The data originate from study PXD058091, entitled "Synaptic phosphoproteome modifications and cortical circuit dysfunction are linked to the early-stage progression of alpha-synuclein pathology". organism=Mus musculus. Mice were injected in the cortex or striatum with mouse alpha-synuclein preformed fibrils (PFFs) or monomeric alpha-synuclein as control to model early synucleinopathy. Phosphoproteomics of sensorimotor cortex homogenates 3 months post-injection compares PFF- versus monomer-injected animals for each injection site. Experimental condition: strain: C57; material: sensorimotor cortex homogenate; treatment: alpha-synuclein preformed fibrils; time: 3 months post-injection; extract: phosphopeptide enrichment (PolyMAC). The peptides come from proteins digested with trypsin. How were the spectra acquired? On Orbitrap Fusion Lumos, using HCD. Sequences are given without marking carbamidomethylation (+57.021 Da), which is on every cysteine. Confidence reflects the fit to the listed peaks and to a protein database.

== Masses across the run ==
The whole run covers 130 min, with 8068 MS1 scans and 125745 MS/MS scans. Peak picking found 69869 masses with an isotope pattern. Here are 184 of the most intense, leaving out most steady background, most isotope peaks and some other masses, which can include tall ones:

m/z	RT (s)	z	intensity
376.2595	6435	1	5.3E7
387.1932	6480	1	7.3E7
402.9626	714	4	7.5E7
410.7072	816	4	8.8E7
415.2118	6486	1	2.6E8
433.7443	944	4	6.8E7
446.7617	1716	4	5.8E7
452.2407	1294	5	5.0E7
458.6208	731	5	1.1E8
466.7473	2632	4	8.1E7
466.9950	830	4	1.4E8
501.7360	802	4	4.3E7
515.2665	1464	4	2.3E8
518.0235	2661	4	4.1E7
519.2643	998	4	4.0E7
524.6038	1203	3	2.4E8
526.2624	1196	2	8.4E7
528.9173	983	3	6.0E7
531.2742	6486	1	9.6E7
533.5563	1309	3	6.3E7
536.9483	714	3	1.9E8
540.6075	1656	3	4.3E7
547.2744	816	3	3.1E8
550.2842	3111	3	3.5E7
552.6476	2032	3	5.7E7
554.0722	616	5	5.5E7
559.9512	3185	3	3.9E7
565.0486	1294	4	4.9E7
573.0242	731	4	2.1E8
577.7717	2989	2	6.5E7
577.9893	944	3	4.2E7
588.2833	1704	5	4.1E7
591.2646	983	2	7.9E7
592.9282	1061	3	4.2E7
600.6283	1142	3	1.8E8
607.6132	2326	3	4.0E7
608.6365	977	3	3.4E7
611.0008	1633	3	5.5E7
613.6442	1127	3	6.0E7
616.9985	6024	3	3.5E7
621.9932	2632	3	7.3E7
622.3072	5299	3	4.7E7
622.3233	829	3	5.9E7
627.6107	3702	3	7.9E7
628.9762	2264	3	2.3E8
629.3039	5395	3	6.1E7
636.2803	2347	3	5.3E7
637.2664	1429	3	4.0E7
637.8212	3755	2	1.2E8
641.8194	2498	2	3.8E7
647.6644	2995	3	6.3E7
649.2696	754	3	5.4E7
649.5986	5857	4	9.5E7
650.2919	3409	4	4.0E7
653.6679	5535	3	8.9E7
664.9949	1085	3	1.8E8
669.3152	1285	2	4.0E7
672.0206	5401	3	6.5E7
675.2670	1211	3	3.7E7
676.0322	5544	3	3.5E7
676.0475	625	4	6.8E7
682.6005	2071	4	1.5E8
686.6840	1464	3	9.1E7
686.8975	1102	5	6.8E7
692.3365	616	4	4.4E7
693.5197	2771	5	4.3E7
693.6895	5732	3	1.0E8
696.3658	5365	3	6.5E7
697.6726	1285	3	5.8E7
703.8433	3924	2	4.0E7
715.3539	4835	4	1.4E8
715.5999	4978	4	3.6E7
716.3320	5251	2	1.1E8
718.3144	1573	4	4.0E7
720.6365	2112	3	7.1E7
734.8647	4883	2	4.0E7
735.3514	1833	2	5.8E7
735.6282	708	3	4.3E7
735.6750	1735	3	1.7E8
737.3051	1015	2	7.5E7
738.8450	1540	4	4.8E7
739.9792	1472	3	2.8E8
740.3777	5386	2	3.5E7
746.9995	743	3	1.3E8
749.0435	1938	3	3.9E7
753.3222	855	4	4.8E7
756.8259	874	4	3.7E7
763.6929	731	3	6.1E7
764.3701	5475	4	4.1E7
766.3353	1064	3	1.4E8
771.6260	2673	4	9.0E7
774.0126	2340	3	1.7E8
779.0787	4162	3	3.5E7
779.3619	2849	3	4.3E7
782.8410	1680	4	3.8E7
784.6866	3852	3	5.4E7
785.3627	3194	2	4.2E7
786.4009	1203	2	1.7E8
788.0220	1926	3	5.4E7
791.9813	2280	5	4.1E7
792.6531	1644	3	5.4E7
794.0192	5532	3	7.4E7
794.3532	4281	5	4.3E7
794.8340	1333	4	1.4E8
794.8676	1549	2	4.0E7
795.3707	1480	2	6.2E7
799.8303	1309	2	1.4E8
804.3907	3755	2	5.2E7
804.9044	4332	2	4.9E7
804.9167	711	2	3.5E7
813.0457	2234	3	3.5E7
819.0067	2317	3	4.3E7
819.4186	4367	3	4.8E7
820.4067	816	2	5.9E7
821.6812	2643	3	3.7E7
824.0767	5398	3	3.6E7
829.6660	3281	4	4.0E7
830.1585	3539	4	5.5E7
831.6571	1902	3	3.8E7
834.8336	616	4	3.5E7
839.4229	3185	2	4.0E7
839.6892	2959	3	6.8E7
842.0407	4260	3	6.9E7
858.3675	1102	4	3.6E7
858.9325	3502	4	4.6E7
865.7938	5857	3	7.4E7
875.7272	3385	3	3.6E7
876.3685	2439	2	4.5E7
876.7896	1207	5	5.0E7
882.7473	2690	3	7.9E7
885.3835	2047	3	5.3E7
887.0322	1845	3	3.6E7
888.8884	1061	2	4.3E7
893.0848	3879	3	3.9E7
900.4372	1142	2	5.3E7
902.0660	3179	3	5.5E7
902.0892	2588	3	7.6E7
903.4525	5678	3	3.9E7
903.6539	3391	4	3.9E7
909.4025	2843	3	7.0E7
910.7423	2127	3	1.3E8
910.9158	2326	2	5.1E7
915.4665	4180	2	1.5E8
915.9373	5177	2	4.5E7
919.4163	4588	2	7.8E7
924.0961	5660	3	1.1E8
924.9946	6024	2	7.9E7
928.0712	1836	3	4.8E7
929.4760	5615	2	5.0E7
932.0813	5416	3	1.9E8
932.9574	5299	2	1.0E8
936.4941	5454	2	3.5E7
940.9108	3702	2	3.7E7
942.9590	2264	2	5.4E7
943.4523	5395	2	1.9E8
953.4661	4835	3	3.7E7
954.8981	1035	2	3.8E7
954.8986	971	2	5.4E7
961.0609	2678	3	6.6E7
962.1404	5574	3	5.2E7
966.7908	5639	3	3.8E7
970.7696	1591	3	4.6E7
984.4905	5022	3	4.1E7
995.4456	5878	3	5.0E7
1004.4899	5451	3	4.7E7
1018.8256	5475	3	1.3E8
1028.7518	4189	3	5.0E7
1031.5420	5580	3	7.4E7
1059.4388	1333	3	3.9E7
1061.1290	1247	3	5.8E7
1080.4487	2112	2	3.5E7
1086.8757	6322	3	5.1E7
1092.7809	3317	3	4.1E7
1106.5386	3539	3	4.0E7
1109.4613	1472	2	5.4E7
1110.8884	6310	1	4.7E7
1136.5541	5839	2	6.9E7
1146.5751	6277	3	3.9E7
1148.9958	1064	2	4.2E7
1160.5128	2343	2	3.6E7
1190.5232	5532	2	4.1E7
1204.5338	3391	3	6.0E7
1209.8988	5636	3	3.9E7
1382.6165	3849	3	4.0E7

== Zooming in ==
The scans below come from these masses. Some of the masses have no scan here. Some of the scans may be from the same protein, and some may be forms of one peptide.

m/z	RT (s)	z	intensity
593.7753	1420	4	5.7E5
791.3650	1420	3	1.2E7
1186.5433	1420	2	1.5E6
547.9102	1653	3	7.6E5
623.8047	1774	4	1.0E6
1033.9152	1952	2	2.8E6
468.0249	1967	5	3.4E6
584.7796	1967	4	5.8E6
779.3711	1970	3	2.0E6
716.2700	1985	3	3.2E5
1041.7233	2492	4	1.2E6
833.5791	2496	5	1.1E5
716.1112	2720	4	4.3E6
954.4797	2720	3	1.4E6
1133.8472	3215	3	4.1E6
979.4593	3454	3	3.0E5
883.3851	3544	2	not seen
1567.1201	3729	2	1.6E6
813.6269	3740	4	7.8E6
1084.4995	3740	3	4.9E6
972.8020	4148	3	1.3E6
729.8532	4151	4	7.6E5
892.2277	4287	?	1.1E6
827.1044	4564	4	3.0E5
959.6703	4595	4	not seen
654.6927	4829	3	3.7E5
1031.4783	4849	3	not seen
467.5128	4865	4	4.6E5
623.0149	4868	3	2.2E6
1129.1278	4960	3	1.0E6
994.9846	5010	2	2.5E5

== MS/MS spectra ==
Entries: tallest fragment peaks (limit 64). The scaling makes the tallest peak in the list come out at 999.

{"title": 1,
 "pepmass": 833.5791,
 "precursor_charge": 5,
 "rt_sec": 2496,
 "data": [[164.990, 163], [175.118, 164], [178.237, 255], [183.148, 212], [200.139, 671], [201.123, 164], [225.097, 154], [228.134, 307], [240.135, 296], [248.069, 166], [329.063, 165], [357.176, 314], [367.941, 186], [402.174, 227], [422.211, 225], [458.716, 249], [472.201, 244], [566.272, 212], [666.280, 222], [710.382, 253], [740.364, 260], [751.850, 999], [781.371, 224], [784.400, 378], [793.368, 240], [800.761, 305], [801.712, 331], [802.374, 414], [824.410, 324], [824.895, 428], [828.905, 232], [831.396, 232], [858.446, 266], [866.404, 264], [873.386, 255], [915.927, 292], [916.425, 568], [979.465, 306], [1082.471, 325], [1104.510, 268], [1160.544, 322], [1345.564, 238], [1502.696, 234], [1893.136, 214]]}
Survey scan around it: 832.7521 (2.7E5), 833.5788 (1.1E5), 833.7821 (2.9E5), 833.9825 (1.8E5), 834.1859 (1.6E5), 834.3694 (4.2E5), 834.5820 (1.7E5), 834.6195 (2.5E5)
What each peak is: 751.850: y14++, 200.139: a2+, 916.425: y17++, 802.374: y15++, 1082.471: y10+, 824.410: b8-NH3+, 357.176: b3+, 228.134: b2+, 979.465: b18++, 472.201: PTGTD internal, 793.368: y15-H2O++, 1502.696: y14+, 422.211: y4+
Possible identities:
#1 NIEKPTGTDPAGRDS[+79.9663]PIQSCQDLTPVSHSQSETQMGSK (45%)
#2 NIEKPTGT[+79.9663]DPAGRDSPIQSCQDLTPVSHSQSETQMGSK (5%)
Same sequence; the site is what is uncertain.
From: Netrin receptor DCC (Dcc, P70211), if the peptide is right

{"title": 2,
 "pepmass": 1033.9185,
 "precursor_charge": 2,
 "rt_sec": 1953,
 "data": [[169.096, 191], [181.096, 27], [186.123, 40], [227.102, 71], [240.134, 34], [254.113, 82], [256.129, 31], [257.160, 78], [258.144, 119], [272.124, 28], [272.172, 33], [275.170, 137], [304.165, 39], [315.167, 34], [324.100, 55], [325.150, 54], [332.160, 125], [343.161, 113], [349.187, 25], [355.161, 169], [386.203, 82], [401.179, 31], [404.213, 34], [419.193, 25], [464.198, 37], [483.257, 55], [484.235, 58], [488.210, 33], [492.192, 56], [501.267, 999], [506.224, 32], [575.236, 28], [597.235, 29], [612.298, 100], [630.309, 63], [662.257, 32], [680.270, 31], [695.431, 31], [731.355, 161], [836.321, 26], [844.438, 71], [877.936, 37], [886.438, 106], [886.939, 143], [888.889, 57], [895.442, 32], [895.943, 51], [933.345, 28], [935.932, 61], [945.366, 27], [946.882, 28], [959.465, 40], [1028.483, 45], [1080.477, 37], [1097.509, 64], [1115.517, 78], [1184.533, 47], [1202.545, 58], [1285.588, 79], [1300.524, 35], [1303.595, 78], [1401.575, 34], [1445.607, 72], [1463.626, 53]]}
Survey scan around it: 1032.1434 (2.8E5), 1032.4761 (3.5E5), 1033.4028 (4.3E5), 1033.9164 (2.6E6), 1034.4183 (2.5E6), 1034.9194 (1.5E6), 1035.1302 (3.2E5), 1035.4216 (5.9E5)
What each peak is: 501.267: y4+, 169.096: PA internal, 355.161: PEQ internal, 731.355: y6+, 275.170: y2+, 332.160: PAY internal, 258.144: y2-NH3+, 343.161: b4+, 612.298: y5-H2O+, 254.113: b3-H2O+, 386.203: y3-H2O+, 1115.517: y10-H3PO4+, 1303.595: y12-H3PO4+, 257.160: y2-H2O+, 844.438: y7+, 227.102: EP internal, 630.309: y5+, 484.235: y4-NH3+, 1202.545: y11-H3PO4+, 492.192: PAYC internal, 483.257: y4-H2O+, 324.100: YC internal, 325.150: b4-H2O+, 1463.626: y13-H3PO4+, 1028.483: y9-H3PO4+, 959.465: y8+, 1300.524: y11+, 404.213: y3+, 1401.575: y12+, 315.167: a4+, 488.210: b5-H2O+, 506.224: b5+, 256.129: SPA internal, 680.270: PAYCTS internal, 272.124: b3+, 946.882: y16++, 836.321: b8-H2O+, 419.193: SPAY internal
Possible identities:
#1 SSPAYCTSSS[+79.9663]DITEPEQK (75%)
#2 SSPAYCTSS[+79.9663]SDITEPEQK (15%)
#3 SSPAYCTS[+79.9663]SSDITEPEQK (5%)
Same sequence; the site is what is uncertain.
From: Ras/Rap GTPase-activating protein SynGAP (Syngap1, F6SEU4)

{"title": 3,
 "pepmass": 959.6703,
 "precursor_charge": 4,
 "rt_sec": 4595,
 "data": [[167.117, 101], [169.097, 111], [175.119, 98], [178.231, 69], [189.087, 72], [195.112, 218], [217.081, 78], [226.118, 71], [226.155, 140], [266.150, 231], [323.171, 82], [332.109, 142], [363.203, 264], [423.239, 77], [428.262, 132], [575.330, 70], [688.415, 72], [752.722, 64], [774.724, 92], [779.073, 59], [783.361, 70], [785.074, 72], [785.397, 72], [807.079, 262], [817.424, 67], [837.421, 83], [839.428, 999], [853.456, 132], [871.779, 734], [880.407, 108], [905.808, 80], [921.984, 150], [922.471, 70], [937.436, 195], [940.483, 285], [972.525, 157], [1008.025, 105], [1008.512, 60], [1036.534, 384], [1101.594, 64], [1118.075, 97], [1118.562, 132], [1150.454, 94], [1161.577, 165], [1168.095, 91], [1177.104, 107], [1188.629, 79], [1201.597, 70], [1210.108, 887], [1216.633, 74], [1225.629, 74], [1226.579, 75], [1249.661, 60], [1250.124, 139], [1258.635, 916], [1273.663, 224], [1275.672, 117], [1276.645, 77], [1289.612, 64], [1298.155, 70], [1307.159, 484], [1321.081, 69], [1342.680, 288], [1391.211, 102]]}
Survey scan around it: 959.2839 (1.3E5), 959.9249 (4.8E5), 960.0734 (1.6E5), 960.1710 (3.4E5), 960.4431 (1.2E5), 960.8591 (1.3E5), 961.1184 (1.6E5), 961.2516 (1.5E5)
What each peak is: no ion series assigned
Possible identities: unknown

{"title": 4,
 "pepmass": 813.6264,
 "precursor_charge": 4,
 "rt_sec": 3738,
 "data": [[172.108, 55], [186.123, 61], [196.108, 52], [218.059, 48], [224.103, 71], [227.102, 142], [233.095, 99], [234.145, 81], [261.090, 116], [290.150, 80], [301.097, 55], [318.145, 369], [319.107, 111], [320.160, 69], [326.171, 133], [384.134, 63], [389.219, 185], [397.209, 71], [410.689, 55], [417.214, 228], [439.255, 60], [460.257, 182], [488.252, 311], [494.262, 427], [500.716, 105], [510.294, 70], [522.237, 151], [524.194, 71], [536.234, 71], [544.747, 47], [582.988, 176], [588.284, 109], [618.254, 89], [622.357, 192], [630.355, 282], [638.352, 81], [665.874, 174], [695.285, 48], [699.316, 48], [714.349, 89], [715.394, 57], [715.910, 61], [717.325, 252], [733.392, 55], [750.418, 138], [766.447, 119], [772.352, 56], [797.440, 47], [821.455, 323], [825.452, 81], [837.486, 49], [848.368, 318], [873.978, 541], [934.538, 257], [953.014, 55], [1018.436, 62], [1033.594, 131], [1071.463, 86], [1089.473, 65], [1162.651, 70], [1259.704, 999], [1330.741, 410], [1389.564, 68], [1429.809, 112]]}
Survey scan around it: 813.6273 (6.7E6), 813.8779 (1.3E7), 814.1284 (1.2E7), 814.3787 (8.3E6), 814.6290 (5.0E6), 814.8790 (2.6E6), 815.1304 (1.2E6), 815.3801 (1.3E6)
What each peak is: 1259.704: y11+, 873.978: y16++, 494.262: y4+, 1330.741: y12+, 318.145: PGY internal, 821.455: y7+, 848.368: b8+, 488.252: PGYVA internal, 630.355: y11++, 934.538: y8+, 717.325: b7+, 417.214: PGYV internal, 622.357: y5+, 389.219: KPY internal, 582.988: y16+++, 665.874: y12++, 227.102: PE internal, 750.418: y6+, 326.171: PEV internal, 261.090: b2+, 1429.809: y13+, 319.107: CGT internal, 233.095: a2+, 618.254: b6+, 234.145: y2+, 638.352: PEVLAQ internal, 825.452: y15++, 397.209: y3+, 510.294: PEVLA internal, 1162.651: y10+, 320.160: GYV internal, 1089.473: b11-H3PO4+, 1018.436: b10-H3PO4+, 186.123: GK internal, 439.255: PEVL internal, 953.014: y18++, 301.097: CGT-H2O internal, 733.392: y6-NH3+, 699.316: b7-H2O+, 218.059: CG internal
Possible identities:
#1 MEGKGDVMS[+79.9663]TACGTPGYVAPEVLAQKPYSK (55%)
#2 MEGKGDVMST[+79.9663]ACGTPGYVAPEVLAQKPYSK (35%)
#3 MEGKGDVMSTACGT[+79.9663]PGYVAPEVLAQKPYSK (5%)
Same sequence; the site is what is uncertain.
From: Calcium/calmodulin-dependent protein kinase type 1D (Camk1d, Q8BW96)

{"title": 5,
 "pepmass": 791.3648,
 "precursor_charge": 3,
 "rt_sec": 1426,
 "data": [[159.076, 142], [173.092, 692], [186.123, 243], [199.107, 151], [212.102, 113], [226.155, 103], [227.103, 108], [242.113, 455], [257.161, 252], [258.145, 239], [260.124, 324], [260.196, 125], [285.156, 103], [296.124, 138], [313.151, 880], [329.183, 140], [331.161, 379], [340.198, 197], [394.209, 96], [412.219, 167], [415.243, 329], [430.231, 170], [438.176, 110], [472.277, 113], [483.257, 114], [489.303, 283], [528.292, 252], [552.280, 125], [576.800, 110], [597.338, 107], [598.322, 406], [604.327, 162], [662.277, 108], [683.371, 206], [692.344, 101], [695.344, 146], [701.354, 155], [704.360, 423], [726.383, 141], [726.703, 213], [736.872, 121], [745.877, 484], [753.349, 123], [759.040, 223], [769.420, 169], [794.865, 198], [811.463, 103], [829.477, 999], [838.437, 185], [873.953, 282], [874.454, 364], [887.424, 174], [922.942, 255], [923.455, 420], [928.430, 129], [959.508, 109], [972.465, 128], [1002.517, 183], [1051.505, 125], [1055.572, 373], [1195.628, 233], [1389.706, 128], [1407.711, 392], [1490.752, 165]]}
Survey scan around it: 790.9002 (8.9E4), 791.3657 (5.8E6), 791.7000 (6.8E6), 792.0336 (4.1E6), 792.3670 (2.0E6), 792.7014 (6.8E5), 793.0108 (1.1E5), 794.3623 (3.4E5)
What each peak is: 829.477: y7+, 313.151: b4-H2O+, 173.092: b2+, 242.113: b3-H2O+, 704.360: y13-H3PO4++, 598.322: y11-H3PO4++, 1407.711: y13-H3PO4+, 331.161: b4+, 1055.572: y9+, 415.243: y7++, 260.124: b3+, 489.303: y4+, 922.942: y17-H3PO4++, 528.292: y9++, 257.161: AGK internal, 186.123: GK internal, 258.145: SAV internal, 1195.628: y11-H3PO4+, 683.371: PKDQTL internal, 794.865: y14-H3PO4++, 887.424: y16-H3PO4++, 430.231: b5+, 769.420: b9-H3PO4+, 412.219: b5-H2O+, 604.327: y5+, 199.107: PE-CO internal, 159.076: AS internal, 329.183: ASAV internal, 1051.505: y20-H3PO4++, 260.196: y2+, 753.349: y13++, 483.257: b6-H2O+, 472.277: y4-NH3+, 438.176: AGKT[+79.9663] internal, 227.103: PE internal, 226.155: PK internal, 811.463: y7-H2O+
Possible identities:
#1 TASAVAGKT[+79.9663]PDAS[+79.9663]PEPKDQTLK (99%)
From: 26S proteasome non-ATPase regulatory subunit 1 (Psmd1, Q3TXS7)

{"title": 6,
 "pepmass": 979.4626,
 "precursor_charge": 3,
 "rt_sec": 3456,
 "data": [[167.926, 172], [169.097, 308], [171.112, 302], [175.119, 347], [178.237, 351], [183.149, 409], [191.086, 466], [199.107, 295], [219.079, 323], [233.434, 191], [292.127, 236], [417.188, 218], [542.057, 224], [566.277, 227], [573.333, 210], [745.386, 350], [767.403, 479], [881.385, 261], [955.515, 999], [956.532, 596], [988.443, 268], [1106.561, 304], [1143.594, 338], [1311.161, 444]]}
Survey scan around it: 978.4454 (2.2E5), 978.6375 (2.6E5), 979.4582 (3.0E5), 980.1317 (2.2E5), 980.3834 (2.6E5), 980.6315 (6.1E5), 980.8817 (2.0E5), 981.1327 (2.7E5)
What each peak is: 955.515: y8+, 191.086: a2+, 745.386: y6+, 175.119: y1+, 1143.594: y10+, 219.079: b2+, 169.097: AP internal, 1106.561: y21-H3PO4++, 171.112: PT-CO internal, 199.107: PT internal, 417.188: b4+
Possible identities:
#1 M[+15.9949]APTPIPTRS[+79.9663]PSDSSTASTPIAEQIER (40%)
#2 M[+15.9949]APTPIPTRSPSDSS[+79.9663]TASTPIAEQIER (10%)
#3 M[+15.9949]APTPIPTRSPSDS[+79.9663]STASTPIAEQIER (10%)
#4 M[+15.9949]APTPIPTRSPS[+79.9663]DSSTASTPIAEQIER (10%)
Same sequence; the site is what is uncertain.
From: Drebrin (Dbn1, Q9QXS6), if the peptide is right

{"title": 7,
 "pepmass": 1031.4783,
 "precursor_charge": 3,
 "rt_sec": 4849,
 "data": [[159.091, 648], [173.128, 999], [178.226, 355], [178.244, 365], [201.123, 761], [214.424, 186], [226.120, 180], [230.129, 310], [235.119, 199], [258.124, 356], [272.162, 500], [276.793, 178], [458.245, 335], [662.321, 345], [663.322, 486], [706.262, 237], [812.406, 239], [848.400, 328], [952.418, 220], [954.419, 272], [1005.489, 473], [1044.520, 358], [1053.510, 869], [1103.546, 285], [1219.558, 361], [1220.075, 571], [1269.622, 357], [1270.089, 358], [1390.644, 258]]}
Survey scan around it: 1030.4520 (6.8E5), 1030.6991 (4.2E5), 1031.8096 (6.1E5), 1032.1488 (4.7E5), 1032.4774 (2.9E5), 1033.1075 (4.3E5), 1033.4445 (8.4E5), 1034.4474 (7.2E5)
What each peak is: 173.128: a2+, 1053.510: y18-H3PO4++, 201.123: b2+, 159.091: imm. W, 272.162: b3+, 1219.558: y21-H3PO4++, 258.124: AW internal, 458.245: b4+, 230.129: AW-CO internal, 1103.546: y8+, 1390.644: y11+, 235.119: PH internal
Possible identities:
#1 TVAWVSNMPHLS[+79.9663]ADIESAHIEREEYK (50%)
#2 TVAWVSNMPHLSADIES[+79.9663]AHIEREEYK (40%)
Same sequence; the site is what is uncertain.
From: Ras/Rap GTPase-activating protein SynGAP (Syngap1, F6SEU4)

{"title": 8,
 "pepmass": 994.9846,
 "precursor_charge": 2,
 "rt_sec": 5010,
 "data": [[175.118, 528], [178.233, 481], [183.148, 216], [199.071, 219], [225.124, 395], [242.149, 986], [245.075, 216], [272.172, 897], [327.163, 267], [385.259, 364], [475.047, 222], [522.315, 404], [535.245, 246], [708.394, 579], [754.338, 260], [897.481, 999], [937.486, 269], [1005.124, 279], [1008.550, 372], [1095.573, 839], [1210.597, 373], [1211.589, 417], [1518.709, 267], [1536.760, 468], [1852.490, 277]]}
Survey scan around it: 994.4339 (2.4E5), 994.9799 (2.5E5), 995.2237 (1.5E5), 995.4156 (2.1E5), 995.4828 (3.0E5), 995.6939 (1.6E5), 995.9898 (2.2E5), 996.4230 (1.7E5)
What each peak is: 242.149: b2+, 272.172: y2+, 1095.573: y9+, 708.394: y5+, 175.118: y1+, 1536.760: y14-H3PO4+, 522.315: y4+, 225.124: b2-NH3+, 1210.597: y10+, 1008.550: y8+, 385.259: y3+
Possible identities:
#1 LQLGS[+79.9663]SLDSSNVWHLPR (55%)
#2 LQLGSS[+79.9663]LDSSNVWHLPR (40%)
Same sequence; the site is what is uncertain.
From: a variant or close relative of Calcium/calmodulin-dependent protein kinase type 1D (Camk1d, Q8BW96)

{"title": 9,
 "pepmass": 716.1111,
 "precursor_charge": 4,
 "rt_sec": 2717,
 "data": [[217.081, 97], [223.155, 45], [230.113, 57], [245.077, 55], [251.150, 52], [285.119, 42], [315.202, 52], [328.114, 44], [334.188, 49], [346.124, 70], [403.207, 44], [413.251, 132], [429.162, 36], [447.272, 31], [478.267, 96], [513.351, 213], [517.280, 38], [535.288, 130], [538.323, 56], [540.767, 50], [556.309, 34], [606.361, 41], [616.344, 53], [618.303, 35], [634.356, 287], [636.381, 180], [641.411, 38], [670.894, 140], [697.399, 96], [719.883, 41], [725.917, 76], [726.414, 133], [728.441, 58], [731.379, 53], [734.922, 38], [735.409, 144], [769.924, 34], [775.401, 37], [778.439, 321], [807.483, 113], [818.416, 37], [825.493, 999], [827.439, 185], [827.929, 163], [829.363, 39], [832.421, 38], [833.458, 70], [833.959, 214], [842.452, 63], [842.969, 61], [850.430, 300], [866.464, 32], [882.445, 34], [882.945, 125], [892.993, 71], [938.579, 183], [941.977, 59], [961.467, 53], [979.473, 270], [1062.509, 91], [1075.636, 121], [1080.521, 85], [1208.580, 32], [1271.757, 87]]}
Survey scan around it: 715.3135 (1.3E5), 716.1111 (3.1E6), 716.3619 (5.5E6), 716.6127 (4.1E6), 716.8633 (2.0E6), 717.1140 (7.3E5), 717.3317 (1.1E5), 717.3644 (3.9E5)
What each peak is: 825.493: y7+, 778.439: y14-H3PO4++, 850.430: b8+, 634.356: b6+, 979.473: b9+, 513.351: y4+, 938.579: y8+, 636.381: y11++, 735.409: b7+, 670.894: y12-H3PO4++, 413.251: y7++, 535.288: b5+, 882.945: y15-NH3++, 1075.636: y9+, 807.483: y7-H2O+, 217.081: TD internal, 478.267: b4+, 1062.509: b10-H2O+, 1271.757: y11+, 1080.521: b10+, 892.993: y16-H3PO4++, 346.124: TDE internal, 941.977: y16++, 728.441: y6+, 230.113: TQ internal, 538.323: y9++, 245.077: DE internal, 616.344: b6-H2O+, 961.467: b9-H2O+, 251.150: HI internal, 315.202: b3+, 540.767: b10++, 334.188: PVH internal, 223.155: HI-CO internal, 328.114: TDE-H2O internal, 719.883: y12++, 606.361: a6+, 734.922: y13-H3PO4++, 641.411: y5+, 832.421: b8-H2O+, 517.280: b5-H2O+, 818.416: y14-H2O++, 775.401: y13-NH3++, 882.445: y15-H2O++, 1208.580: b11+, 447.272: PVHI internal
Possible identities:
#1 KSVYGVTDETQSQS[+79.9663]PVHIPSQPIRK (99%)
From: Regulator of G-protein signaling 6 (Rgs6, Q9Z2H2)

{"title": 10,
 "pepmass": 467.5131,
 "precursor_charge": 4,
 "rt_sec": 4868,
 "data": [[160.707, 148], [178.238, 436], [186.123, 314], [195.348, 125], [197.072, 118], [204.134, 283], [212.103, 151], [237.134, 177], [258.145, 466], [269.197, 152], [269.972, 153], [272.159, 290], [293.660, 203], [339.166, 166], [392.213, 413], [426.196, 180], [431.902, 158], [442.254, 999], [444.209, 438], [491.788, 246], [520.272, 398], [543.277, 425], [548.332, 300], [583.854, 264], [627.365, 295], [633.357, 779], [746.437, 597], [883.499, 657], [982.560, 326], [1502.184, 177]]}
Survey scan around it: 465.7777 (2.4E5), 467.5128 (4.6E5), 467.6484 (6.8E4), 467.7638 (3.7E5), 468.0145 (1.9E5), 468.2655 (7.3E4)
What each peak is: 442.254: y8++, 633.357: y6+, 883.499: y8+, 746.437: y7+, 258.145: KE internal, 444.209: b4+, 543.277: b5+, 392.213: y4+, 520.272: y5+, 982.560: y9+, 186.123: b2+, 548.332: y10++, 627.365: y12++, 272.159: SAL internal, 204.134: y2+, 583.854: y11++, 491.788: y9++, 426.196: b4-H2O+, 237.134: VH internal
Possible identities:
#1 GKEEVASALVHILQSTGK (99%)
From: Ras/Rap GTPase-activating protein SynGAP (Syngap1, F6SEU4)

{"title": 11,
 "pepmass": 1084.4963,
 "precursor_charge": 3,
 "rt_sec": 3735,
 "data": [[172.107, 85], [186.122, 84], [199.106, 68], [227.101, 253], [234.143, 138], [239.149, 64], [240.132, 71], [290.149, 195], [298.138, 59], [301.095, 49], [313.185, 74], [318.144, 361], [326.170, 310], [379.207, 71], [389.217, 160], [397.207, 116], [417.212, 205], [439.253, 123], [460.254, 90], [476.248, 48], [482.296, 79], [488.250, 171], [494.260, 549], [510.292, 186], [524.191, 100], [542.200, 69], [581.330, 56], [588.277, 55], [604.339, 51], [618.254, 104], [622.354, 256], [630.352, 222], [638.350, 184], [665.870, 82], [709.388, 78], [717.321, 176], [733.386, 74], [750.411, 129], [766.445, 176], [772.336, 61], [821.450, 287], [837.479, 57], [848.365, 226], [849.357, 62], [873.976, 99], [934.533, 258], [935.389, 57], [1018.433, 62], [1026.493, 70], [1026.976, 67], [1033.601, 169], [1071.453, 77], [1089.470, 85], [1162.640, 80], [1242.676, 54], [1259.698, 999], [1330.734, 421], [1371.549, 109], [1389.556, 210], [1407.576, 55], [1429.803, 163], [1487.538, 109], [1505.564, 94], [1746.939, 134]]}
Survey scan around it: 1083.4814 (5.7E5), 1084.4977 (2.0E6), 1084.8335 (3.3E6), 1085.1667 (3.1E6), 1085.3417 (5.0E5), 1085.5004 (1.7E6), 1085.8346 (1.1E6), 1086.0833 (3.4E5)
What each peak is: 1259.698: y11+, 494.260: y4+, 1330.734: y12+, 318.144: PGY internal, 326.170: PEV internal, 821.450: y7+, 934.533: y8+, 622.354: y5+, 227.101: PE internal, 848.365: b8+, 630.352: y11++, 417.212: PGYV internal, 510.292: PEVLA internal, 638.350: PEVLAQ internal, 717.321: b7+, 488.250: PGYVA internal, 1033.601: y9+, 1429.803: y13+, 389.217: KPY internal, 234.143: y2+, 1746.939: y16+, 750.411: y6+, 439.253: PEVL internal, 397.207: y3+, 1487.538: b14-H2O+, 618.254: b6+, 873.976: y16++, 1089.470: b11-H3PO4+, 186.122: GK internal, 665.870: y12++, 1162.640: y10+, 733.386: y6-NH3+, 313.185: LAQ internal, 199.106: y3++, 1018.433: b10-H3PO4+, 298.138: APE internal, 935.389: b9+, 1407.576: b14-H3PO4+, 1242.676: y11-NH3+, 604.339: y5-H2O+, 476.248: y4-H2O+
Possible identities:
#1 MEGKGDVMST[+79.9663]ACGTPGYVAPEVLAQKPYSK (45%)
#2 MEGKGDVMSTACGT[+79.9663]PGYVAPEVLAQKPYSK (45%)
#3 MEGKGDVMS[+79.9663]TACGTPGYVAPEVLAQKPYSK (10%)
Same sequence; the site is what is uncertain.
From: Calcium/calmodulin-dependent protein kinase type 1D (Camk1d, Q8BW96)

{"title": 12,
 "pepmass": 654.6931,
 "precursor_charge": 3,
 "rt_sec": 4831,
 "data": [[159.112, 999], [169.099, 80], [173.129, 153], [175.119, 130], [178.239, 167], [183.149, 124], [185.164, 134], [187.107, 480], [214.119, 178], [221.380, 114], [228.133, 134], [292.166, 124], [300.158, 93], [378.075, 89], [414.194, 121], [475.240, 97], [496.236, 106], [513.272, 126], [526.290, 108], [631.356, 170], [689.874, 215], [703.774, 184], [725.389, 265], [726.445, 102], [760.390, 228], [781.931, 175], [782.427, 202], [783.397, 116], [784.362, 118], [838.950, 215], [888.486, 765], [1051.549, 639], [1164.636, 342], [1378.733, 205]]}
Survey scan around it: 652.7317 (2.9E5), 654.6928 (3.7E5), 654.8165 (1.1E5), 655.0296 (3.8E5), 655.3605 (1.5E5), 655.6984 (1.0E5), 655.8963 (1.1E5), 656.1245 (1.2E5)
What each peak is: 159.112: a2+, 888.486: y7+, 1051.549: y8+, 187.107: b2+, 1164.636: y9+, 725.389: y12++, 760.390: y6+, 689.874: y11++, 838.950: y14++, 1378.733: y11+, 782.427: y13++ isotope, 214.119: VN internal, 781.931: y13++, 631.356: y5+, 228.133: NL internal, 175.119: y1+, 292.166: YK internal, 526.290: y8++, 300.158: LAD internal, 169.099: b2-H2O+
Possible identities:
#1 SVVNLADVIYKEQLNTR (99%)
From: Disintegrin and metalloproteinase domain-containing protein 11 (Adam11, Q9R1V4)

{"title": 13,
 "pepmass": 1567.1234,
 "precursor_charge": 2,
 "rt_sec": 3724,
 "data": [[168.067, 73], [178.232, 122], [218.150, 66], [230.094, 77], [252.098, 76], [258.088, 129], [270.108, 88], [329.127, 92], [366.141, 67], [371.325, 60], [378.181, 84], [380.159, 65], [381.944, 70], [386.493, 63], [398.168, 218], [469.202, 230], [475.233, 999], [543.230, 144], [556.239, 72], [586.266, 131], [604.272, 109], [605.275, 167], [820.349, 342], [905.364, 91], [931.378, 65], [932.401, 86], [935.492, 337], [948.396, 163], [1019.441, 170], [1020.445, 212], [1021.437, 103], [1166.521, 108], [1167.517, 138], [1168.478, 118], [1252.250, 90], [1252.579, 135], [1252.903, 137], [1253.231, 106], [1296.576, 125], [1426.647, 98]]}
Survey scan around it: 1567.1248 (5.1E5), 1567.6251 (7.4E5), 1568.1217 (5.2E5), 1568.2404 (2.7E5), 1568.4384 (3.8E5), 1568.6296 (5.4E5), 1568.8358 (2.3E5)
What each peak is: 475.233: y4+, 820.349: y7+, 469.202: b5-H2O+, 398.168: b4-H2O+, 1020.445: y9+ isotope, 1019.441: y9+, 948.396: y8+, 1167.517: y10+ isotope, 586.266: y5-H2O+, 258.088: PC internal, 604.272: y5+, 1166.521: y10+, 329.127: PCA internal, 905.364: b9-H2O+, 270.108: b3-H2O+, 378.181: y3+, 230.094: PC-CO internal, 556.239: b6-H2O+, 218.150: y2+, 931.378: y8-NH3+
Possible identities:
#1 EGTQASEGYFSQS[+79.9663]QEEEFAQSEEPCAK (45%)
#2 EGTQASEGYFS[+79.9663]QSQEEEFAQSEEPCAK (30%)
#3 EGTQAS[+79.9663]EGYFSQSQEEEFAQSEEPCAK (10%)
Same sequence; the site is what is uncertain.
From: Drebrin (Dbn1, Q9QXS6)

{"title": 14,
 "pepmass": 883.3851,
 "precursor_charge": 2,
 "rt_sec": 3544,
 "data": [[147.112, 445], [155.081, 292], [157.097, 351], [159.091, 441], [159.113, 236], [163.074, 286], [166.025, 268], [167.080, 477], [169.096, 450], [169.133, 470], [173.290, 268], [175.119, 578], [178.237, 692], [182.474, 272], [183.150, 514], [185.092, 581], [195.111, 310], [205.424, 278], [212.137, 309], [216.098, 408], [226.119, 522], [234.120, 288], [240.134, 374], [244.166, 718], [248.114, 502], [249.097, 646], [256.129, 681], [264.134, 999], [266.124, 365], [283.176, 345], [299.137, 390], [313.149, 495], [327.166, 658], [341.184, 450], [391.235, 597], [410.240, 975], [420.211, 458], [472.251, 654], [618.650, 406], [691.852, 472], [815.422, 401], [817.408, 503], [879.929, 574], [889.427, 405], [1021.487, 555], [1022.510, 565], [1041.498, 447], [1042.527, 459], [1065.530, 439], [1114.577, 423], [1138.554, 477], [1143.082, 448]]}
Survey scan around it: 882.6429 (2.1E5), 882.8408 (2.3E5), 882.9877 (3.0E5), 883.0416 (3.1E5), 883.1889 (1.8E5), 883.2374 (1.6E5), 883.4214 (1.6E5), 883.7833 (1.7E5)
What each peak is: no ion series assigned
Possible identities: no peptide assigned

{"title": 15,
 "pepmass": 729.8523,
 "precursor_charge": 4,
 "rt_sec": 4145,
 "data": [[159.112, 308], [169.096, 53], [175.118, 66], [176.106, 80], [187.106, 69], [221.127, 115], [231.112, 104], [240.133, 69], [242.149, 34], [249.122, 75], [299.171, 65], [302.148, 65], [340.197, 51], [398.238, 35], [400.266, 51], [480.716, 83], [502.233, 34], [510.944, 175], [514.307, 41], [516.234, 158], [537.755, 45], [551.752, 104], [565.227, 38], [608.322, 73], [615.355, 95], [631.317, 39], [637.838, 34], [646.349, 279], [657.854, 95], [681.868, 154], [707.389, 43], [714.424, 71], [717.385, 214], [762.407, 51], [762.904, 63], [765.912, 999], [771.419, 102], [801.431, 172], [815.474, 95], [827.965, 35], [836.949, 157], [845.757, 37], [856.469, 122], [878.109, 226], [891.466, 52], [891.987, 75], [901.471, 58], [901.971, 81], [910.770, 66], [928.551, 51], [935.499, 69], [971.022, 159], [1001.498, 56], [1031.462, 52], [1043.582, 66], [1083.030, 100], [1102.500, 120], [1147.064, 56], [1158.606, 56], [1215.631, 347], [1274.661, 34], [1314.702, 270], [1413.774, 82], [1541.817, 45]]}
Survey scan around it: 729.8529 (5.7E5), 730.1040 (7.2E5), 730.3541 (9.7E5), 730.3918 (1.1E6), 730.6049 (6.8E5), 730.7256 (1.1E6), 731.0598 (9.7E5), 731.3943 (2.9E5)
What each peak is: 765.912: y14++, 159.112: a2+, 646.349: y11++, 717.385: y13++, 510.944: y14+++, 801.431: y15++, 836.949: y16++, 681.868: y12++, 1083.030: y20-H3PO4++, 901.971: y17++ isotope, 240.133: AAP internal, 187.106: b2+, 910.770: y25+++, 175.118: y1+, 901.471: y17++, 1001.498: y19-H3PO4++, 1147.064: y21-H3PO4++, 169.096: b2-H2O+, 891.466: y8+, 340.197: PGGK internal, 707.389: y6+, 631.317: PGGKQY internal, 1274.661: y11-NH3+, 637.838: y11-NH3++
Possible identities:
#1 SVPGGKQYS[+79.9663]MEAAPAAPFRPSQGFLSR (98%)
From: Ras/Rap GTPase-activating protein SynGAP (Syngap1, F6SEU4)

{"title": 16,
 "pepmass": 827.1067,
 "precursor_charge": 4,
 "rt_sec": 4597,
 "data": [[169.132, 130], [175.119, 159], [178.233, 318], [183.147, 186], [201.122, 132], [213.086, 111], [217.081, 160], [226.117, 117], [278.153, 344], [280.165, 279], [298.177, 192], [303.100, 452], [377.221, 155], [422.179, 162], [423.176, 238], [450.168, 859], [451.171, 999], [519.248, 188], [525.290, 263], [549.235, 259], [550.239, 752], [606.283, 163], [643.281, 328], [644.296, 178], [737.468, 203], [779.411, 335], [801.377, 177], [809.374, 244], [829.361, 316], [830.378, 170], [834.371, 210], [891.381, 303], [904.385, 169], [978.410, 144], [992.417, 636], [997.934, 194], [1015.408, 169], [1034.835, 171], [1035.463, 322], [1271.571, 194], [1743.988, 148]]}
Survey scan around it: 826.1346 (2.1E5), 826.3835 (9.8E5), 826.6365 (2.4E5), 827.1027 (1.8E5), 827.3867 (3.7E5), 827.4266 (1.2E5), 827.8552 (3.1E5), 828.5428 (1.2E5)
What each peak is: 992.417: b7+, 643.281: b5+, 1035.463: y15+, 829.361: b6+, 891.381: y13+, 834.371: y12+, 1271.571: b10-H3PO4+, 519.248: y7+, 904.385: b15-NH3++, 606.283: y8+, 978.410: y14+
Possible identities:
#1 HFTEQWYPVT[+79.9663]LPTGSGGSGGMGSGGGGGSGGGSGGK (30%)
#2 HFTEQWYPVTLPTGS[+79.9663]GGSGGMGSGGGGGSGGGSGGK (20%)
#3 HFTEQWYPVTLPTGSGGS[+79.9663]GGMGSGGGGGSGGGSGGK (20%)
#4 HFTEQWYPVTLPT[+79.9663]GSGGSGGMGSGGGGGSGGGSGGK (15%)
Same sequence; the site is what is uncertain.
From: Ras/Rap GTPase-activating protein SynGAP (Syngap1, F6SEU4)

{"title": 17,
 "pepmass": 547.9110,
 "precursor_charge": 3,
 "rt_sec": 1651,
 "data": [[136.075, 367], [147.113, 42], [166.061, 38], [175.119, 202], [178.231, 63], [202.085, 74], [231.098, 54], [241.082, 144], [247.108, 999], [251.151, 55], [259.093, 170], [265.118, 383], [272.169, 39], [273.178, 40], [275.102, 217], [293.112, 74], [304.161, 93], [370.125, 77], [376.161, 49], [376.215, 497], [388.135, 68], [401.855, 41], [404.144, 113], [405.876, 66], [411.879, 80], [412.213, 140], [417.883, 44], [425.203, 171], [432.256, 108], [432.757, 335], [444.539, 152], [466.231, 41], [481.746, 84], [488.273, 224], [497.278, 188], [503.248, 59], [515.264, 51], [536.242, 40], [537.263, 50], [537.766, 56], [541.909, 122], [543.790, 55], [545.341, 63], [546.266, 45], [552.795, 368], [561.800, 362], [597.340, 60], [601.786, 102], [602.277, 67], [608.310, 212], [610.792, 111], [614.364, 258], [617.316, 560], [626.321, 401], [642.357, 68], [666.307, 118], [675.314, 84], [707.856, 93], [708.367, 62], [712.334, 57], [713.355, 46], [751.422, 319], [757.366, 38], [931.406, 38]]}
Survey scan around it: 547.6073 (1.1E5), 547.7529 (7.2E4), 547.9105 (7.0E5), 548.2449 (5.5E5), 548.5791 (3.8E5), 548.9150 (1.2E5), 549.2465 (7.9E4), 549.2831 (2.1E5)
What each peak is: 376.215: y6-H3PO4++, 626.321: y10-H3PO4++, 265.118: a2+, 136.075: imm. Y, 561.800: y9-H3PO4++, 432.757: y7-H3PO4++, 751.422: y6-H3PO4+, 614.364: y5-H3PO4+, 275.102: b2-H2O+, 175.119: y1+, 497.278: y8-H3PO4++, 425.203: y6++, 259.093: EE internal, 241.082: EE-H2O internal, 541.909: precursor-H2O+++, 666.307: y10-H2O++, 404.144: b3-H2O+, 610.792: y9++, 432.256: y3+, 601.786: y9-H2O++, 707.856: y11-H3PO4++, 304.161: y2+, 675.314: y10++, 481.746: y7++, 370.125: EEE-H2O internal, 293.112: b2+, 388.135: EEE internal, 602.277: y9-NH3++, 545.341: y4+, 712.334: y5+, 537.766: y8-H2O++ isotope, 251.151: IH internal, 231.098: EE-CO internal, 537.263: y8-H2O++, 546.266: y8++, 273.178: y4++
Possible identities:
#1 EYEEEIHS[+79.9663]LKER (99%)
From: Ras/Rap GTPase-activating protein SynGAP (Syngap1, F6SEU4)

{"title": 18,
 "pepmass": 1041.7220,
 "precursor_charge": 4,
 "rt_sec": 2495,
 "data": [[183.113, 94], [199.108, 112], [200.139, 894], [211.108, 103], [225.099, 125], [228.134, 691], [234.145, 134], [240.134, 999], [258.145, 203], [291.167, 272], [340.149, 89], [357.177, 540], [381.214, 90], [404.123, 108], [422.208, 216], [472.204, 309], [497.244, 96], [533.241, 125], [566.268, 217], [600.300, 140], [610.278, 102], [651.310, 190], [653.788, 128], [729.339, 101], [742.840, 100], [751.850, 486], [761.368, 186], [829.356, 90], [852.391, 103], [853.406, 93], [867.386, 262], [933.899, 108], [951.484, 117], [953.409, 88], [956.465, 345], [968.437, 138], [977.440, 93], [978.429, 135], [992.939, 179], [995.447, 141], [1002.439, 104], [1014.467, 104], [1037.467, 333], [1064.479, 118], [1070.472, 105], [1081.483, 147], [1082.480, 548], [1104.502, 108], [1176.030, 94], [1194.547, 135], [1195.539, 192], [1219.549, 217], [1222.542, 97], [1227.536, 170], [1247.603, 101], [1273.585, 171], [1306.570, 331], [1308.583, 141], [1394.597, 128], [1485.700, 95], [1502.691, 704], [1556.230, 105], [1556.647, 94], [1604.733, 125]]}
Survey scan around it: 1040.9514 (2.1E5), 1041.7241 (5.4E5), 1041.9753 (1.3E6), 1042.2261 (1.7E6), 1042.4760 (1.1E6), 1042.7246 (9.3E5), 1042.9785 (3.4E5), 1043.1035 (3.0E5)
What each peak is: 240.134: EK-H2O internal, 200.139: a2+, 1502.691: y14+, 228.134: b2+, 1082.480: y10+, 357.177: b3+, 751.850: y14++, 956.465: b9+, 1037.467: precursor-NH3++++, 1306.570: y12+, 472.204: PTGTD internal, 291.167: y3+, 867.386: y8+, 422.208: y4+, 258.145: EK internal, 651.310: y6+, 761.368: b15-H3PO4++, 995.447: y9+, 978.429: y9-NH3+, 234.145: y2+, 653.788: y12++, 533.241: y5-NH3+, 225.099: SH internal, 199.108: PT internal, 404.123: CQD internal, 1014.467: b19-NH3++, 211.108: b2-NH3+, 610.278: y11++, 742.840: y14-H2O++, 497.244: PAGRD internal, 977.440: y9-H2O+, 340.149: b3-NH3+
Possible identities:
#1 NIEKPTGTDPAGRDS[+79.9663]PIQSCQDLTPVSHSQSETQMGSK (85%)
From: Netrin receptor DCC (Dcc, P70211)

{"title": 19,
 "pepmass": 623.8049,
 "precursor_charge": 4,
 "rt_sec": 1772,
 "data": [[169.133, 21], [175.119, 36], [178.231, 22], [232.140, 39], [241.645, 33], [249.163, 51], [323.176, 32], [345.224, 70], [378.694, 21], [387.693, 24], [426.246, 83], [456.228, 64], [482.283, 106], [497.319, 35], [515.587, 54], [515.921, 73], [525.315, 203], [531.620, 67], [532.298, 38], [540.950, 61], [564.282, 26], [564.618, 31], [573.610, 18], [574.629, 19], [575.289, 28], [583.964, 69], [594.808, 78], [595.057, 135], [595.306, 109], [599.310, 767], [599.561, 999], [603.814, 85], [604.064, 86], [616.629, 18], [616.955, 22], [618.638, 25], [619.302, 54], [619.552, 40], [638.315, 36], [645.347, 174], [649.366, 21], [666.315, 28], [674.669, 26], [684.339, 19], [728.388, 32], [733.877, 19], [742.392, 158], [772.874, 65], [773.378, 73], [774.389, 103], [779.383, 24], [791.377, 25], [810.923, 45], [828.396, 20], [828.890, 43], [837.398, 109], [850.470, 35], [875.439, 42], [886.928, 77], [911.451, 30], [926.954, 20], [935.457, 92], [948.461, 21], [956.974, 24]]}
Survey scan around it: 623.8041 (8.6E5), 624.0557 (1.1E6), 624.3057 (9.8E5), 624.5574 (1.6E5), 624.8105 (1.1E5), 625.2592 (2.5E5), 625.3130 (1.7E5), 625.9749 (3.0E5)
What each peak is: 599.561: precursor-H3PO4++++ isotope, 599.310: precursor-H3PO4++++, 525.315: b5-H3PO4+, 645.347: y5+, 742.392: b14-H3PO4++, 837.398: y14++, 482.283: y4+, 774.389: y6+, 935.457: y16++, 426.246: b4-H3PO4+, 886.928: y15++, 515.921: y13+++ isotope, 773.378: y13++ isotope, 345.224: y3+, 772.874: y13++, 456.228: y7++, 515.587: y13+++, 619.302: precursor-H2O++++, 810.923: b15-H3PO4++, 828.890: y14-NH3++, 875.439: b16-H3PO4++, 619.552: precursor-NH3++++, 232.140: y2+, 532.298: b10-H3PO4++, 175.119: y1+, 850.470: b8-H3PO4+, 241.645: y4++, 323.176: y5++, 911.451: y7+, 666.315: y11++, 791.377: b14++, 956.974: b17-H3PO4++, 387.693: y6++, 378.694: y6-H2O++, 649.366: b12-H3PO4++, 948.461: b8+, 828.396: y14-H2O++, 926.954: y16-NH3++, 573.610: b15+++, 616.629: b16+++
Possible identities:
#1 RTVS[+79.9663]VPVEGRPHGEHEYHLGR (65%)
#2 RT[+79.9663]VSVPVEGRPHGEHEYHLGR (35%)
Same sequence; the site is what is uncertain.
From: Ras/Rap GTPase-activating protein SynGAP (Syngap1, F6SEU4)

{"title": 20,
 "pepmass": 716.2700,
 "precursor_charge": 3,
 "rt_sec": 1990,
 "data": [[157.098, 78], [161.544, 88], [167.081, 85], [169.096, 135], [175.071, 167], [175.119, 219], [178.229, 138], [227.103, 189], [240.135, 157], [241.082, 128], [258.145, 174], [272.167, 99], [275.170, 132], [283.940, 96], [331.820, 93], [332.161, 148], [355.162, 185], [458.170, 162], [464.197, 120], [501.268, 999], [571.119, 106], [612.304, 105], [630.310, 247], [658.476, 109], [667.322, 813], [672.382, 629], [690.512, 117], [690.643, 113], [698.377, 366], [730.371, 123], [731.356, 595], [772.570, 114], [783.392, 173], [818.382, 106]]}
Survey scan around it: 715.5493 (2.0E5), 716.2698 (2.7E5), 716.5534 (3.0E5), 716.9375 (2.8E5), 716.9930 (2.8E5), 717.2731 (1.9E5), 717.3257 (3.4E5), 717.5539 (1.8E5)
What each peak is: 501.268: y4+, 731.356: y6+, 630.310: y5+, 355.162: PEQ internal, 258.145: y2-NH3+, 175.071: b2+, 332.161: PAY internal, 275.170: y2+, 612.304: y5-H2O+
Possible identities:
#1 SSPAYCTS[+79.9663]SS[+79.9663]DITEPEQK (10%)
#2 SSPAYCTSS[+79.9663]S[+79.9663]DITEPEQK (10%)
#3 SSPAYCTS[+79.9663]S[+79.9663]SDITEPEQK (10%)
#4 SSPAYCT[+79.9663]SSS[+79.9663]DITEPEQK (5%)
Same sequence; the site is what is uncertain.
From: Ras/Rap GTPase-activating protein SynGAP (Syngap1, F6SEU4), if the peptide is right

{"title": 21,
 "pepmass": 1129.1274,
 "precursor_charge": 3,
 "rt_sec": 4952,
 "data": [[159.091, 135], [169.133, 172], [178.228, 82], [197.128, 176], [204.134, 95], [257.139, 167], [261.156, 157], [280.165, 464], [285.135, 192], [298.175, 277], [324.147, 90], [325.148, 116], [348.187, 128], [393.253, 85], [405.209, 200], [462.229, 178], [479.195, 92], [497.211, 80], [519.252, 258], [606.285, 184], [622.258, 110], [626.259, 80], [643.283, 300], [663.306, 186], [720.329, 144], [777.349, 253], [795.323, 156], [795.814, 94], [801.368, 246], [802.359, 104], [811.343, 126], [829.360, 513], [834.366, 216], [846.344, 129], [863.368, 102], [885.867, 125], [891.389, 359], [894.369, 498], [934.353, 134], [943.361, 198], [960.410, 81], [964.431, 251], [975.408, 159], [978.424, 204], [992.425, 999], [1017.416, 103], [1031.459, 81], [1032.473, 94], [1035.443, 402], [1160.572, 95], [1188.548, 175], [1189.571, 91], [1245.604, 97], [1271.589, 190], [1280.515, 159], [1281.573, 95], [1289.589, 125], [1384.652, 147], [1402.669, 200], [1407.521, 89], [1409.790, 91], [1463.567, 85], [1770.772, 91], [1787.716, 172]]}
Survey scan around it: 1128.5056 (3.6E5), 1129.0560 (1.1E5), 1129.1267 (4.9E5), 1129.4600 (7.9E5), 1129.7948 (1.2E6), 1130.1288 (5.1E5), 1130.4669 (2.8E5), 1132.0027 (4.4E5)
What each peak is: 992.425: b7+, 829.360: b6+, 280.165: PVT-H2O internal, 1035.443: y15+, 891.389: y13+, 643.283: b5+, 298.175: PVT internal, 519.252: y7+, 777.349: y11+, 964.431: a7+, 801.368: a6+, 834.366: y12+, 978.424: y14+, 1402.669: b11+, 405.209: y5+, 943.361: y25-H3PO4++, 285.135: b2+, 1271.589: b10-H2O+, 663.306: y9+, 606.285: y8+, 462.229: y6+, 197.128: PV internal, 1188.548: b9+, 169.133: PV-CO internal, 257.139: a2+, 1280.515: y18+, 975.408: b7-NH3+, 261.156: y3+, 1384.652: b11-H2O+, 720.329: y10+, 159.091: imm. W, 348.187: y4+, 811.343: b6-H2O+, 1289.589: b10+, 204.134: y2+, 960.410: y14-H2O+, 497.211: b4-H2O+, 626.259: b5-NH3+
Possible identities:
#1 HFTEQWYPVTLPTGS[+79.9663]GGS[+79.9663]GGMGSGGGGGSGGGSGGK (40%)
#2 HFTEQWYPVTLPT[+79.9663]GS[+79.9663]GGSGGMGSGGGGGSGGGSGGK (35%)
#3 HFTEQWYPVTLPT[+79.9663]GSGGS[+79.9663]GGMGSGGGGGSGGGSGGK (25%)
Same sequence; the site is what is uncertain.
From: Ras/Rap GTPase-activating protein SynGAP (Syngap1, F6SEU4)

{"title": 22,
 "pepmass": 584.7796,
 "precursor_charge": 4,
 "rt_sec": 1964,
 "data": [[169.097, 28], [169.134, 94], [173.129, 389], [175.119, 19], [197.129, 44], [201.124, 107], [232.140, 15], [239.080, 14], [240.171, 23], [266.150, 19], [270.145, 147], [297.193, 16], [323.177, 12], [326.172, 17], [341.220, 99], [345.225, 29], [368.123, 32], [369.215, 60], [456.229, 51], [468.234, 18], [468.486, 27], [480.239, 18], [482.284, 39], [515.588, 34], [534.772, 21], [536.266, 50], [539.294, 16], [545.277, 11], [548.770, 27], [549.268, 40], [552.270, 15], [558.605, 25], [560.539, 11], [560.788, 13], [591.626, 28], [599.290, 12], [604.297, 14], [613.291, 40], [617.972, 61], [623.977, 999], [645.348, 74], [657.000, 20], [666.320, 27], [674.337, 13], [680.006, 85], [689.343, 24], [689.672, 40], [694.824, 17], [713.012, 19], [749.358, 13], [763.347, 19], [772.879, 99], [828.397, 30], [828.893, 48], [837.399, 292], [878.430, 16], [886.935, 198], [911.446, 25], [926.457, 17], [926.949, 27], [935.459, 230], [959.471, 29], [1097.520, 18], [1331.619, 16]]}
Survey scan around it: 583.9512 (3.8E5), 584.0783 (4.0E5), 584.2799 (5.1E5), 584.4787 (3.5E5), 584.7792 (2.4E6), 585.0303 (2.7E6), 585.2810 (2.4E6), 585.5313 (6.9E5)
What each peak is: 623.977: y16+++, 173.129: a2+, 837.399: y14++, 935.459: y16++, 886.935: y15++, 270.145: b3-H3PO4+, 201.124: b2+, 772.879: y13++, 169.134: VP-CO internal, 645.348: y5+, 369.215: b4-H3PO4+, 456.229: y7++, 828.893: y14-NH3++, 197.129: VP internal, 482.284: y4+, 515.588: y13+++, 368.123: b3+, 828.397: y14-H2O++, 345.225: y3+, 591.626: y15+++, 926.949: y16-NH3++, 666.320: y11++, 911.446: y7+, 558.605: y14+++, 657.000: y17+++, 175.119: y1+, 1097.520: y9+, 926.457: y16-H2O++, 326.172: PVE internal, 1331.619: y11+, 539.294: PVEGR internal, 232.140: y2+, 323.177: y5++
Possible identities:
#1 TVS[+79.9663]VPVEGRPHGEHEYHLGR (95%)
From: Ras/Rap GTPase-activating protein SynGAP (Syngap1, F6SEU4)

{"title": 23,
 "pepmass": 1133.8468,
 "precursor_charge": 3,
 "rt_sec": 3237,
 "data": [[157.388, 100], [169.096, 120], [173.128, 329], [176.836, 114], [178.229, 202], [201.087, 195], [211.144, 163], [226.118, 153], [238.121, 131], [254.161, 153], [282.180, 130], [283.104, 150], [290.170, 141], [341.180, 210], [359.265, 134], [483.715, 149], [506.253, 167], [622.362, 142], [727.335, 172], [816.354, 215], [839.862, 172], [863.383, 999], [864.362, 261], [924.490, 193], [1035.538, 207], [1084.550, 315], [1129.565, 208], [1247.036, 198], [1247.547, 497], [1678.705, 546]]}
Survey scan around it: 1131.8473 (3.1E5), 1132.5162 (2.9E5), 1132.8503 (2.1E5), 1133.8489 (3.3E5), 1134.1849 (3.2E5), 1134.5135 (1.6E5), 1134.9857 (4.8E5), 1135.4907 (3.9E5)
What each peak is: 863.383: y7+, 1678.705: y15+, 1247.547: y24++ isotope, 173.128: a2+, 341.180: b4-H3PO4+, 1247.036: y24++, 839.862: y15++, 506.253: y4+, 211.144: PI internal, 622.362: b7-H3PO4+, 282.180: PIA internal
Possible identities:
#1 TVGT[+79.9663]PIASVPGSTNTGTVPGSEKDSDPMETEEK selected as M+1 (35%)
#2 T[+79.9663]VGTPIASVPGSTNTGTVPGSEKDSDPMETEEK selected as M+1 (10%)
#3 T[+79.9663]VGTPIASVPGSTN[+0.9840]TGTVPGSEKDSDPMETEEK (10%)
From: 26S proteasome non-ATPase regulatory subunit 1 (Psmd1, Q3TXS7), if the peptide is right

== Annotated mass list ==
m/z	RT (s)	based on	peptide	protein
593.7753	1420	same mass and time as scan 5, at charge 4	TASAVAGKT[+79.9663]PDAS[+79.9663]PEPKDQTLK	Psmd1
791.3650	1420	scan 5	TASAVAGKT[+79.9663]PDAS[+79.9663]PEPKDQTLK	Psmd1
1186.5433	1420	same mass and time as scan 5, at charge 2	TASAVAGKT[+79.9663]PDAS[+79.9663]PEPKDQTLK	Psmd1
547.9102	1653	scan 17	EYEEEIHS[+79.9663]LKER	Syngap1
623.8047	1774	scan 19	RTVS[+79.9663]VPVEGRPHGEHEYHLGR (site uncertain)	Syngap1
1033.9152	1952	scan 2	SSPAYCTSSS[+79.9663]DITEPEQK (site uncertain)	Syngap1
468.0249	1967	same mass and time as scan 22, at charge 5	TVS[+79.9663]VPVEGRPHGEHEYHLGR	Syngap1
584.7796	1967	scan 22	TVS[+79.9663]VPVEGRPHGEHEYHLGR	Syngap1
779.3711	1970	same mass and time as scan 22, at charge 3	TVS[+79.9663]VPVEGRPHGEHEYHLGR	Syngap1
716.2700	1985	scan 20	SSPAYCTS[+79.9663]SS[+79.9663]DITEPEQK (only a guess)	Syngap1, if the peptide is right
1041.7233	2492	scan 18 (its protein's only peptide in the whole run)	NIEKPTGTDPAGRDS[+79.9663]PIQSCQDLTPVSHSQSETQMGSK	Dcc (rests on one peptide)
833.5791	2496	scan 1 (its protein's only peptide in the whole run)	NIEKPTGTDPAGRDS[+79.9663]PIQSCQDLTPVSHSQSETQMGSK (only a guess)	Dcc, if the peptide is right (rests on one peptide)
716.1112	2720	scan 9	KSVYGVTDETQSQS[+79.9663]PVHIPSQPIRK	Rgs6
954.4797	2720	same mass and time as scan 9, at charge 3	KSVYGVTDETQSQS[+79.9663]PVHIPSQPIRK	Rgs6
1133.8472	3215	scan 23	TVGT[+79.9663]PIASVPGSTNTGTVPGSEKDSDPMETEEK selected as M+1 (only a guess)	Psmd1, if the peptide is right
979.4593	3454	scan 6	M[+15.9949]APTPIPTRS[+79.9663]PSDSSTASTPIAEQIER (only a guess)	Dbn1, if the peptide is right
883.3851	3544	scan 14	unknown	-
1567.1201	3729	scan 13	EGTQASEGYFSQS[+79.9663]QEEEFAQSEEPCAK (site uncertain)	Dbn1
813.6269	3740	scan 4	MEGKGDVMS[+79.9663]TACGTPGYVAPEVLAQKPYSK (site uncertain)	Camk1d
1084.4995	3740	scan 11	MEGKGDVMST[+79.9663]ACGTPGYVAPEVLAQKPYSK (site uncertain)	Camk1d
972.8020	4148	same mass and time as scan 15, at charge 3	SVPGGKQYS[+79.9663]MEAAPAAPFRPSQGFLSR	Syngap1
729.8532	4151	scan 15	SVPGGKQYS[+79.9663]MEAAPAAPFRPSQGFLSR	Syngap1
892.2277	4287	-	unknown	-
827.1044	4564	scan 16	HFTEQWYPVT[+79.9663]LPTGSGGSGGMGSGGGGGSGGGSGGK (site uncertain)	Syngap1
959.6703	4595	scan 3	unknown	-
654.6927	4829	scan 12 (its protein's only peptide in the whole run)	SVVNLADVIYKEQLNTR	Adam11 (rests on one peptide)
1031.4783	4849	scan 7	TVAWVSNMPHLS[+79.9663]ADIESAHIEREEYK (site uncertain)	Syngap1
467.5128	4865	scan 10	GKEEVASALVHILQSTGK	Syngap1
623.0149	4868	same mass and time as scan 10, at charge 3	GKEEVASALVHILQSTGK	Syngap1
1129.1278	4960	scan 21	HFTEQWYPVTLPTGS[+79.9663]GGS[+79.9663]GGMGSGGGGGSGGGSGGK (site uncertain)	Syngap1
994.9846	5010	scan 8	LQLGS[+79.9663]SLDSSNVWHLPR (site uncertain)	a variant or close relative of Camk1d

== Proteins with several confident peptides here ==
- Scans 2, 7, 10, 15, 16, 17, 19, 21 and 22: 8 peptides of Ras/Rap GTPase-activating protein SynGAP (Syngap1, F6SEU4). These scans cover residues 84-104, 109-135, 357-392, 443-460, 816-833, 1151-1176 and 1194-1205 of its 1340 residues. Scan 20 may belong here too.
- Scans 4, 8 and 11: 2 peptides of Calcium/calmodulin-dependent protein kinase type 1D (Camk1d, Q8BW96) or of its close relatives.